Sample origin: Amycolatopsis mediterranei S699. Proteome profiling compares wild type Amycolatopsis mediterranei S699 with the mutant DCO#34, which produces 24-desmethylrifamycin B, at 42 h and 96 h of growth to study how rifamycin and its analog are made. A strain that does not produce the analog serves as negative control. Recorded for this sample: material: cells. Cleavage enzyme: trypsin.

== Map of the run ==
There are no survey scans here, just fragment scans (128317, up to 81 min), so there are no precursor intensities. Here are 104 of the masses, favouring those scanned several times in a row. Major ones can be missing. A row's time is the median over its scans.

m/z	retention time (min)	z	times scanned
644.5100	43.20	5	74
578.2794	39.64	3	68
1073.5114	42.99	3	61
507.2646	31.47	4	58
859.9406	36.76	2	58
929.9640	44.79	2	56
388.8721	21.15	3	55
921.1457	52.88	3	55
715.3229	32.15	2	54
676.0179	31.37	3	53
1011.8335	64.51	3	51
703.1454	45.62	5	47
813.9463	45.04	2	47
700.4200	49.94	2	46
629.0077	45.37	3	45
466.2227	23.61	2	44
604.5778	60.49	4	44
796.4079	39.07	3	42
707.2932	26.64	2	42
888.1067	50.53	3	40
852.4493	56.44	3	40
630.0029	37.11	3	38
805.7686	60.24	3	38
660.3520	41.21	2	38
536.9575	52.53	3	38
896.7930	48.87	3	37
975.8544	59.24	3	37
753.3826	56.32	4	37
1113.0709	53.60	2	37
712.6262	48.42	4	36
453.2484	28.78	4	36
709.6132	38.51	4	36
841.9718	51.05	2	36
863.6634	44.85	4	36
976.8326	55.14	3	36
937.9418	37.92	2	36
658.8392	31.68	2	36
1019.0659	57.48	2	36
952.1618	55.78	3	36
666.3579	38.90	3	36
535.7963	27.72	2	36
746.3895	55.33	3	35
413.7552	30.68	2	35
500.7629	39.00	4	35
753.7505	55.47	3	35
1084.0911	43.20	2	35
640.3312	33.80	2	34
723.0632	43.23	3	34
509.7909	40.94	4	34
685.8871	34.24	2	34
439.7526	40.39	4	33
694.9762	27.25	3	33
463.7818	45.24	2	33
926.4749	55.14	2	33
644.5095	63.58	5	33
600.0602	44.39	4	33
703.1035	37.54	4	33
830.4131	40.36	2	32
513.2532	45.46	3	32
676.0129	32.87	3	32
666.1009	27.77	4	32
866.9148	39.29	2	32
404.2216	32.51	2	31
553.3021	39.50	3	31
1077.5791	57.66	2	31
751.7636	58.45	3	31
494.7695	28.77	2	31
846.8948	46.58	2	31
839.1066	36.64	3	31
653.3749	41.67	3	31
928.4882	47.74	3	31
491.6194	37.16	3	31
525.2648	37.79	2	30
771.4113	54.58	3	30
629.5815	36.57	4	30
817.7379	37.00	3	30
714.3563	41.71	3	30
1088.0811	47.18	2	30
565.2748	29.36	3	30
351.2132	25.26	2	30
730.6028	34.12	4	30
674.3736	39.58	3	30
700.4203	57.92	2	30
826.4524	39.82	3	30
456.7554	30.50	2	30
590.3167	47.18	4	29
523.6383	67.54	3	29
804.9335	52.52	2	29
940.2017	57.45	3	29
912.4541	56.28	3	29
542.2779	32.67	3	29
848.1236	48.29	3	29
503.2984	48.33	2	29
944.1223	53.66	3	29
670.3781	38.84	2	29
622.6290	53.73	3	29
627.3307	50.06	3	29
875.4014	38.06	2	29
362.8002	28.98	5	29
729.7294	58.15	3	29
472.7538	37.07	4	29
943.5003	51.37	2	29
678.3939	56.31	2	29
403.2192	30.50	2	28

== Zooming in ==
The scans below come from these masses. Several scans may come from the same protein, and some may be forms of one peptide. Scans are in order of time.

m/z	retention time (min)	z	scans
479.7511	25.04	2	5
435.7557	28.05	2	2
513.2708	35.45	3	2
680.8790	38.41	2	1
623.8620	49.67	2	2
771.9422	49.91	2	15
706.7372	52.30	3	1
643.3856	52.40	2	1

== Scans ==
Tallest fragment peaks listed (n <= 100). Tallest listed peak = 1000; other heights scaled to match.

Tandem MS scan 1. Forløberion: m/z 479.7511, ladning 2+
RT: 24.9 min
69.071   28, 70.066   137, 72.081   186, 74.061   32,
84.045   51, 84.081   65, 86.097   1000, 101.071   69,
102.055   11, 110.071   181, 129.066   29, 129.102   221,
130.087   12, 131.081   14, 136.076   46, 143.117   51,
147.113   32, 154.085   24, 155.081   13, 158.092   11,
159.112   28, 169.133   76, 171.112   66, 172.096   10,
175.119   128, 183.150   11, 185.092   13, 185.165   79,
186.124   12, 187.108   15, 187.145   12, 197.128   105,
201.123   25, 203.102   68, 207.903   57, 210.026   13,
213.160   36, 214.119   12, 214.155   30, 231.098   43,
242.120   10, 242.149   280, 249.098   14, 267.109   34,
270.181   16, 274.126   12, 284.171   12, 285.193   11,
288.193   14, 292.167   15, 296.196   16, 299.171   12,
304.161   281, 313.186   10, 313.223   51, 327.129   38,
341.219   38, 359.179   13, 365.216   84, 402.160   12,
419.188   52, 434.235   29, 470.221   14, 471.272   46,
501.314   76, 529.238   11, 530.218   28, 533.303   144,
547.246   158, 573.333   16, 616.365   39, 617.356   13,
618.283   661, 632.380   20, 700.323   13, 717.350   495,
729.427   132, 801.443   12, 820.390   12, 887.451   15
Call: AGIVAQDER 99%
Annotated peaks: 86.097 imm. L/I | 618.283 y5 | 717.350 y6 | 304.161 y2 | 242.149 b3 | 72.081 imm. V | 547.246 y4 | 175.119 y1 | 185.165 int. IV-CO | 101.071 a2 | 171.112 int. GI | 419.188 y3 | 313.223 a4 | 84.045 imm. E-H2O | 143.117 int. GI-CO | 341.219 b4 | 213.160 int. IV | 214.155 a3 | 129.066 b2 | 530.218 y4-NH3 | 270.181 int. GIV | 887.451 y8 | 359.179 y6^2 | 700.323 y6-NH3 | 299.171 int. VAQ | 274.126 y4^2 | 402.160 y3-NH3 | 102.055 imm. E | 529.238 y4-H2O | 158.092 y1-NH3

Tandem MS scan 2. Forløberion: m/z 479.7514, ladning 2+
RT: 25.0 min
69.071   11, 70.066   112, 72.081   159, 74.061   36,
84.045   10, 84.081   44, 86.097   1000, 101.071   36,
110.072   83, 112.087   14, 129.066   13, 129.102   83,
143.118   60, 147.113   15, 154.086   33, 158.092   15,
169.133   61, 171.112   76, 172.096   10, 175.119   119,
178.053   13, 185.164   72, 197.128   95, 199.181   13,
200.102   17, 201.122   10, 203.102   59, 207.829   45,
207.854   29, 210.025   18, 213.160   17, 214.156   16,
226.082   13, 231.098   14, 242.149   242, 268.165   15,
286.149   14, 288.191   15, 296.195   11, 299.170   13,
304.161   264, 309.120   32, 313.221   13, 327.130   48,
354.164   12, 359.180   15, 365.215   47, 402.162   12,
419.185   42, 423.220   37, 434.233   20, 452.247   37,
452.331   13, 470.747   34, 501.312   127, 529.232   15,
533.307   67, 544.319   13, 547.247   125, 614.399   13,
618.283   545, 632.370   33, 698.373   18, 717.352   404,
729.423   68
The same precursor as scan 1 and at about the same time. Shared peaks include that scan's b3, y1, y2, y3, y4, y5, y6 and y6^2.
Call: AGIVAQDER 99%
Annotated peaks: 86.097 imm. L/I | 618.283 y5 | 717.352 y6 | 304.161 y2 | 242.149 b3 | 72.081 imm. V | 547.247 y4 | 175.119 y1 | 171.112 int. GI | 185.164 int. IV-CO | 143.118 int. GI-CO | 419.185 y3 | 101.071 a2 | 470.747 parent-H2O^2 | 213.160 int. IV | 200.102 int. AQ | 214.156 a3 | 158.092 y1-NH3 | 529.232 y4-H2O | 359.180 y6^2 | 286.149 y2-H2O | 112.087 imm. R-NH3 | 129.066 b2 | 299.170 int. VAQ | 402.162 y3-NH3 | 84.045 imm. E-H2O
Looks chimeric with: TEPVVTSAR, 2+, precursor 480.26. Ions: 231.098 b2 | 434.233 y4 | 533.307 y5 | 632.370 y6 | 729.423 y7

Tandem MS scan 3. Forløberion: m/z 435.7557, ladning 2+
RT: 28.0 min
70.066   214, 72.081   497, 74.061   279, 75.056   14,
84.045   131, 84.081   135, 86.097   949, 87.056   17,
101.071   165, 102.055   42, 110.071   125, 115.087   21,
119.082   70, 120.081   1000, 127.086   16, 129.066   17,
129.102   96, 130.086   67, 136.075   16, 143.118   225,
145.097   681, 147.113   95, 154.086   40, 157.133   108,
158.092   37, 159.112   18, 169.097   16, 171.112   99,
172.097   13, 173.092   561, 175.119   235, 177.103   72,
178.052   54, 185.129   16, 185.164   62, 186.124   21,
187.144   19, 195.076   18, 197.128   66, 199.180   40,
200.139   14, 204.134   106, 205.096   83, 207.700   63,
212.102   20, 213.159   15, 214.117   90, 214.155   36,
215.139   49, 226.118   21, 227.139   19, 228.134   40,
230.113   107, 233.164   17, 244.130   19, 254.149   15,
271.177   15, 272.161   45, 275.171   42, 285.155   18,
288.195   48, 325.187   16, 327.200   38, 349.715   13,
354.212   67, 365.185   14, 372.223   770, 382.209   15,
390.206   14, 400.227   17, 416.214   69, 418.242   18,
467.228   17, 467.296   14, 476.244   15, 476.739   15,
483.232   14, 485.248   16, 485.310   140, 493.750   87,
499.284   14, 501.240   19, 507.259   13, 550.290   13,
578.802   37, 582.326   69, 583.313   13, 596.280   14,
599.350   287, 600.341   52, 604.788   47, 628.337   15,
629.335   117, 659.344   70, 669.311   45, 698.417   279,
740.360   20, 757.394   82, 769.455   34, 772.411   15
Call: TAVNLPAGK 99%
Annotated peaks: 86.097 imm. L/I | 372.223 y4 | 145.097 a2 | 173.092 b2 | 72.081 imm. V | 599.350 y6 | 74.061 a1 | 698.417 y7 | 143.118 int. AV-CO | 70.066 imm. P | 101.071 int. AG-CO | 485.310 y5 | 84.081 imm. K-NH3 | 204.134 y2 | 171.112 int. AV | 129.102 y1-H2O | 147.113 y1 | 214.117 int. VN | 582.326 y6-NH3 | 130.086 y1-NH3 | 354.212 y4-H2O | 272.161 b3 | 275.171 y3 | 228.134 int. NL | 327.200 int. VNL | 769.455 y8 | 226.118 int. PAG | 186.124 y2-H2O | 285.155 int. AVN | 129.066 int. AG | 87.056 imm. N | 169.097 int. PA | 325.187 int. NLP | 254.149 b3-H2O | 499.284 b5 | 200.139 int. NL-CO | 349.715 y7^2

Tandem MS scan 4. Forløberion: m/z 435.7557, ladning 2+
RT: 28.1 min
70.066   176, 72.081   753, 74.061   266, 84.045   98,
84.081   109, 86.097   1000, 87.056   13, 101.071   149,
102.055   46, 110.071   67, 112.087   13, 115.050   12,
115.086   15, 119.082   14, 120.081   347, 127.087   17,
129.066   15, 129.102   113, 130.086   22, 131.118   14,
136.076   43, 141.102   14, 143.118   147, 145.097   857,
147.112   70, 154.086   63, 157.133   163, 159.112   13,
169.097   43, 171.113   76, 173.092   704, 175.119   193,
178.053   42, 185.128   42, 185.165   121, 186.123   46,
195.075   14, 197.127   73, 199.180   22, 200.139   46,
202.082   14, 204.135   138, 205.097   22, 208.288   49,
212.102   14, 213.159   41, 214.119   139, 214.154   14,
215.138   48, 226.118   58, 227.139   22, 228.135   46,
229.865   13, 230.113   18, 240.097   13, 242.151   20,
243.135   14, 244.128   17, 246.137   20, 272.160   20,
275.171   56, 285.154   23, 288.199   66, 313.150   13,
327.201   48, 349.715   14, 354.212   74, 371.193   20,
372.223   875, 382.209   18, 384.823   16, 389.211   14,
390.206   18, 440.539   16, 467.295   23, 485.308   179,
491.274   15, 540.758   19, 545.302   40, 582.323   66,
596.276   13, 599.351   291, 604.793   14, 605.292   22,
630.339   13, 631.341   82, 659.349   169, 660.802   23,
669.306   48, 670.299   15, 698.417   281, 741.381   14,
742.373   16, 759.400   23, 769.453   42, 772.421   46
The same precursor as scan 3 and at about the same time. Shared peaks include scan 3's y2, y3, y4, y5, y6, y7, y7^2 and y8.
Call: TAVNLPAGK 99%
Annotated peaks: 86.097 imm. L/I | 372.223 y4 | 145.097 a2 | 72.081 imm. V | 173.092 b2 | 599.351 y6 | 698.417 y7 | 74.061 a1 | 485.308 y5 | 70.066 imm. P | 101.071 int. AG-CO | 143.118 int. AV-CO | 214.119 int. VN | 204.135 y2 | 129.102 y1-H2O | 84.081 imm. K-NH3 | 171.113 int. AV | 354.212 y4-H2O | 147.112 y1 | 582.323 y6-NH3 | 226.118 int. PAG | 275.171 y3 | 327.201 int. VNL | 200.139 int. NL-CO | 186.123 y2-H2O | 228.135 int. NL | 169.097 int. PA | 769.453 y8 | 285.154 int. AVN | 130.086 y1-NH3 | 272.160 b3 | 129.066 int. AG | 141.102 int. PA-CO | 349.715 y7^2 | 87.056 imm. N

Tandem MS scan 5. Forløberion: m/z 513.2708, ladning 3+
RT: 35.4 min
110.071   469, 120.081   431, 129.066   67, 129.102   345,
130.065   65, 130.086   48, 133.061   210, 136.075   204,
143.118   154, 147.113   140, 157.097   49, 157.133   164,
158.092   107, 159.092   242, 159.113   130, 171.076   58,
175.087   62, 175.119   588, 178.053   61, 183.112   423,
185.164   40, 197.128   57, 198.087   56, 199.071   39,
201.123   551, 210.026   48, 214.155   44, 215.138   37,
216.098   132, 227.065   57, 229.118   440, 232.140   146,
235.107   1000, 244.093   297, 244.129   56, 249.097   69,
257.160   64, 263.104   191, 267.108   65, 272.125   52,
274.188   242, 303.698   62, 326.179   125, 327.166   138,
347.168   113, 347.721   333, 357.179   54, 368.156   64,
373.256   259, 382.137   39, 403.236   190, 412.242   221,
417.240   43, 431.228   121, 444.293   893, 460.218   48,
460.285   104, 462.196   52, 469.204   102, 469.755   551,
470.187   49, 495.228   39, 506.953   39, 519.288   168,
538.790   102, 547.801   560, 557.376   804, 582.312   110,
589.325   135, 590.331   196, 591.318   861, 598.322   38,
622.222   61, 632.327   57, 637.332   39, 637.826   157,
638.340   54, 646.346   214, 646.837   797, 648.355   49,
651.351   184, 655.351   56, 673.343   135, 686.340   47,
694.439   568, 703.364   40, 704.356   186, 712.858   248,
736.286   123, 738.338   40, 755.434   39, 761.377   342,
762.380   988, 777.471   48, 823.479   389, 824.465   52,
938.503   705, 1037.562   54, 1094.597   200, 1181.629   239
Call: LDQSGVDEHLAVVR 99%
Annotated peaks: 444.293 y4 | 591.318 y11^2 | 557.376 y5 | 646.837 y12-NH3^2 | 938.503 y8 | 175.119 y1 | 694.439 y6 | 547.801 y10^2 | 201.123 a2 | 469.755 y8^2 | 110.071 imm. H | 229.118 b2 | 823.479 y7 | 129.102 int. GV-CO | 347.721 y6^2 | 244.093 int. DQ | 373.256 y3 | 712.858 y13^2 | 274.188 y2 | 1181.629 y11 | 412.242 y7^2 | 646.346 y12-H2O^2 | 1094.597 y10 | 403.236 y7-H2O^2 | 519.288 y9^2 | 673.343 b13-H2O^2 | 216.098 int. QS | 582.312 y11-H2O^2 | 158.092 y1-NH3 | 538.790 y10-H2O^2 | 249.097 int. EH-H2O | 267.108 int. EH | 257.160 y2-NH3 | 244.129 int. SGV | 198.087 int. QS-H2O | 655.351 y12^2 | 1037.562 y9 | 357.179 b3 | 272.125 int. GVD | 157.097 int. GV | 382.137 int. DEH

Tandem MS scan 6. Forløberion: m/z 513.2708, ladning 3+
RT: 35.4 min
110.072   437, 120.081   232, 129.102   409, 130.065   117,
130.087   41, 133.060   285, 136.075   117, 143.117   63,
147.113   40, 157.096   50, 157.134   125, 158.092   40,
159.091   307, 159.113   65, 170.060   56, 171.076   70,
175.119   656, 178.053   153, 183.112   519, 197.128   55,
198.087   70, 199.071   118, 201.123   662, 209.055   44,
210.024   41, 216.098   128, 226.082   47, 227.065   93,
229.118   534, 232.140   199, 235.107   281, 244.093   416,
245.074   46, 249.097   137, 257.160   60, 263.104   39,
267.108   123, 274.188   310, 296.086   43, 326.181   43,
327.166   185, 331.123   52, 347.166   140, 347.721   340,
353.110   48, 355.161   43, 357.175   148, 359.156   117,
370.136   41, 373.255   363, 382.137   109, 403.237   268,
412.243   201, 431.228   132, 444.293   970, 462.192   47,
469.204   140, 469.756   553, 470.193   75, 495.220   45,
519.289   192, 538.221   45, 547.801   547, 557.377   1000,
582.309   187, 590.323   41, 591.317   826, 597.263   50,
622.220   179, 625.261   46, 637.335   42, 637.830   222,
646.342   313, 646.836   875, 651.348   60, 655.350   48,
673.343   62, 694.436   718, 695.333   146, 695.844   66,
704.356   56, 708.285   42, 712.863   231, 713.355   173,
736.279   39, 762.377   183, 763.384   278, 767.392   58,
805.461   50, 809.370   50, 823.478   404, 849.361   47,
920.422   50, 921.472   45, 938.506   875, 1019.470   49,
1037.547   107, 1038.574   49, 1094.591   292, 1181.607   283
Same precursor as scan 5 and at about the same time. The peaks in common include that scan's y8, y8^2, y9^2, y10, y10^2, y11^2, y12^2 and y13^2.
Call: LDQSGVDEHLAVVR 99%
Annotated peaks: 557.377 y5 | 444.293 y4 | 646.836 y12-NH3^2 | 938.506 y8 | 591.317 y11^2 | 694.436 y6 | 201.123 a2 | 175.119 y1 | 469.756 y8^2 | 547.801 y10^2 | 229.118 b2 | 110.072 imm. H | 244.093 int. DQ | 129.102 int. GV-CO | 823.478 y7 | 373.255 y3 | 347.721 y6^2 | 646.342 y12-H2O^2 | 274.188 y2 | 1094.591 y10 | 403.237 y7-H2O^2 | 712.863 y13^2 | 412.243 y7^2 | 519.289 y9^2 | 582.309 y11-H2O^2 | 357.175 b3 | 249.097 int. EH-H2O | 216.098 int. QS | 267.108 int. EH | 359.156 int. SGVD | 382.137 int. DEH | 227.065 int. DE-H2O | 198.087 int. QS-H2O | 673.343 b13-H2O^2 | 257.160 y2-NH3 | 331.123 int. DQS | 805.461 y7-H2O | 157.096 int. GV | 655.350 y12^2 | 245.074 int. DE | 921.472 y8-NH3 | 495.220 int. DEHL | 158.092 y1-NH3

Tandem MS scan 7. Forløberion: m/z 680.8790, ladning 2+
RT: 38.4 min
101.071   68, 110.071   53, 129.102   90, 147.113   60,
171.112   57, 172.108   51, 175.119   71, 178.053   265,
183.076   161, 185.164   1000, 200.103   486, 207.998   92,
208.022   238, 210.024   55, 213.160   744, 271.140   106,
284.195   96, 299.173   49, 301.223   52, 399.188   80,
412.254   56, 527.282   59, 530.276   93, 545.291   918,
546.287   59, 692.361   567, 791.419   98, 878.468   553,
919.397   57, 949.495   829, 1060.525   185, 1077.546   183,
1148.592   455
Call: LVAQASVFPTAEK 99%
Annotated peaks: 185.164 a2 | 545.291 y5 | 949.495 y9 | 213.160 b2 | 692.361 y6 | 878.468 y8 | 200.103 int. AQ | 1148.592 y11 | 1060.525 y10-NH3 | 1077.546 y10 | 271.140 int. AQA | 791.419 y7 | 284.195 b3 | 530.276 y10-H2O^2 | 129.102 y1-H2O | 399.188 int. PTAE | 101.071 imm. Q | 147.113 y1 | 527.282 y5-H2O | 171.112 int. VA | 412.254 b4 | 172.108 int. AQ-CO | 299.173 int. VAQ

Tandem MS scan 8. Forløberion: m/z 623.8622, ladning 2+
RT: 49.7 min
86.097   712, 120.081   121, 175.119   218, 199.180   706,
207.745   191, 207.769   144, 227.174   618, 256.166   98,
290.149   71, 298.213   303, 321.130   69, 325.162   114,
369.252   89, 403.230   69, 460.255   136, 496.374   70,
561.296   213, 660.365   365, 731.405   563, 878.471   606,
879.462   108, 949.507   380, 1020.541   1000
Call: LLAAFAVTGLDR 99%
Annotated peaks: 1020.541 y10 | 86.097 imm. L/I | 199.180 a2 | 227.174 b2 | 878.471 y8 | 731.405 y7 | 949.507 y9 | 660.365 y6 | 298.213 b3 | 175.119 y1 | 561.296 y5 | 460.255 y4 | 120.081 imm. F | 256.166 int. LAA | 369.252 b4 | 290.149 y2 | 403.230 y3

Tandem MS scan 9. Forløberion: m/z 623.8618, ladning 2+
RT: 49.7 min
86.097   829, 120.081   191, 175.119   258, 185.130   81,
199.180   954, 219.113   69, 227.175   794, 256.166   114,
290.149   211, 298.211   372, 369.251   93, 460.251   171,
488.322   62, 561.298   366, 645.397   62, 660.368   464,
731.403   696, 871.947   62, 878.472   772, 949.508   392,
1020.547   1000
Same precursor as scan 8 and at about the same time. Shared peaks include that scan's y2, y4, y5, y6, y7, y8, y9 and y10.
Call: LLAAFAVTGLDR 99%
Annotated peaks: 1020.547 y10 | 199.180 a2 | 86.097 imm. L/I | 227.175 b2 | 878.472 y8 | 731.403 y7 | 660.368 y6 | 949.508 y9 | 298.211 b3 | 561.298 y5 | 175.119 y1 | 290.149 y2 | 120.081 imm. F | 460.251 y4 | 256.166 int. LAA | 369.251 b4 | 185.130 int. LA | 219.113 int. AF

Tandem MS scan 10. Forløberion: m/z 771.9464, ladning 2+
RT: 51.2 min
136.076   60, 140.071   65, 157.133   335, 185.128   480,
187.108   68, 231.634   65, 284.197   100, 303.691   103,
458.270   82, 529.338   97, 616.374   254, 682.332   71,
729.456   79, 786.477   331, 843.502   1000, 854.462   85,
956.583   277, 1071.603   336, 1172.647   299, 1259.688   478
Call: ALVSTDLGGISAAVLR 99%
Annotated peaks: 843.502 y9 | 185.128 b2 | 1259.688 y13 | 1071.603 y11 | 157.133 a2 | 786.477 y8 | 1172.647 y12 | 956.583 y10 | 616.374 y6 | 284.197 b3 | 529.338 y5 | 729.456 y7 | 187.108 int. VS

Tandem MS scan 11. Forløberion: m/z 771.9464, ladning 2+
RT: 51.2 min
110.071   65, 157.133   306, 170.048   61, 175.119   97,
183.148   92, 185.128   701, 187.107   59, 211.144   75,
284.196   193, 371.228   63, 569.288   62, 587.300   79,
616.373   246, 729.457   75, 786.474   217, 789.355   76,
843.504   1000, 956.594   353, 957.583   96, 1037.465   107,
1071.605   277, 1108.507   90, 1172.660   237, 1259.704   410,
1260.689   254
Same precursor as scan 10 and at about the same time. The peaks in common include that scan's y6, y7, y8, y9, y10, y11, y12 and y13.
Call: ALVSTDLGGISAAVLR 99%
Annotated peaks: 843.504 y9 | 185.128 b2 | 1259.704 y13 | 956.594 y10 | 157.133 a2 | 1071.605 y11 | 616.373 y6 | 1172.660 y12 | 786.474 y8 | 284.196 b3 | 175.119 y1 | 587.300 b6 | 729.457 y7 | 371.228 b4 | 569.288 b6-H2O | 187.107 int. VS

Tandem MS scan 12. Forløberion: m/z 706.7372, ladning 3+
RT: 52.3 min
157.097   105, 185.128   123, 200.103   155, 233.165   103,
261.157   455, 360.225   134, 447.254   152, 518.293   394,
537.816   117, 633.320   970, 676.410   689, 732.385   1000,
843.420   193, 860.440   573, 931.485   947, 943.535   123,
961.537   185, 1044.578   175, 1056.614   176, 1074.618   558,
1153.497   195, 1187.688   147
Call: GVAVVHLPTSLLAQVDASVGGK 99%
Annotated peaks: 732.385 y8 | 633.320 y7 | 931.485 y10 | 676.410 b7 | 860.440 y9 | 1074.618 b11 | 261.157 y3 | 518.293 y6 | 843.420 y9-NH3 | 961.537 b10 | 1056.614 b11-H2O | 1044.578 y11 | 200.103 int. AQ | 447.254 y5 | 360.225 y4 | 943.535 b10-H2O | 185.128 int. LA | 537.816 b11^2 | 157.097 b2

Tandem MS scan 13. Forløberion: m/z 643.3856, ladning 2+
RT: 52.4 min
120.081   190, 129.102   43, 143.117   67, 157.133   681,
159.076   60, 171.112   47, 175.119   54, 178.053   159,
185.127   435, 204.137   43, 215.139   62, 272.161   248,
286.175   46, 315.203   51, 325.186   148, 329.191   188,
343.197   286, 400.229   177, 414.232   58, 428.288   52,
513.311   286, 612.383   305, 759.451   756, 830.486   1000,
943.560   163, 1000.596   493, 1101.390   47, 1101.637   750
Call: AITGLAFVLAGPR 99%
Annotated peaks: 830.486 y8 | 759.451 y7 | 1101.637 y11 | 157.133 a2 | 1000.596 y10 | 185.127 b2 | 612.383 y6 | 513.311 y5 | 343.197 b4 | 272.161 int. ITG | 120.081 imm. F | 329.191 y3 | 400.229 y4 | 943.560 y9 | 325.186 b4-H2O | 143.117 int. GL-CO | 215.139 int. IT | 159.076 int. TG | 175.119 y1 | 315.203 a4 | 171.112 int. GL | 286.175 b3

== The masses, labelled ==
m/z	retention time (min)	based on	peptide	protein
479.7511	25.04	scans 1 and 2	AGIVAQDER	rifG
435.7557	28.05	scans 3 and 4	TAVNLPAGK	rifG
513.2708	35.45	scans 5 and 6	LDQSGVDEHLAVVR	rifG
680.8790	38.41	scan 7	LVAQASVFPTAEK	ATP-NAD kinase (A0A9R0NQQ3)
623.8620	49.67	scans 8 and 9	LLAAFAVTGLDR	ATP-NAD kinase (A0A9R0NQQ3)
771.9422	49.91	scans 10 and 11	ALVSTDLGGISAAVLR	ATP-NAD kinase (A0A9R0NQQ3)
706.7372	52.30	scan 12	GVAVVHLPTSLLAQVDASVGGK	rifG
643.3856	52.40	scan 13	AITGLAFVLAGPR	rifG

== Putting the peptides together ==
- Scans 1, 2, 3, 4, 5, 6, 12 and 13: 5 peptides of Putative aminodehydroquinate synthase (rifG, G0FS62). These scans cover residues 113-143, 205-213, 262-275 and 302-314 of its 351 residues.
- Scans 7, 8, 9, 10 and 11: 3 peptides of ATP-NAD kinase (RAM_01750, A0A9R0NQQ3). These scans cover residues 21-33 and 40-67 of its 344 residues.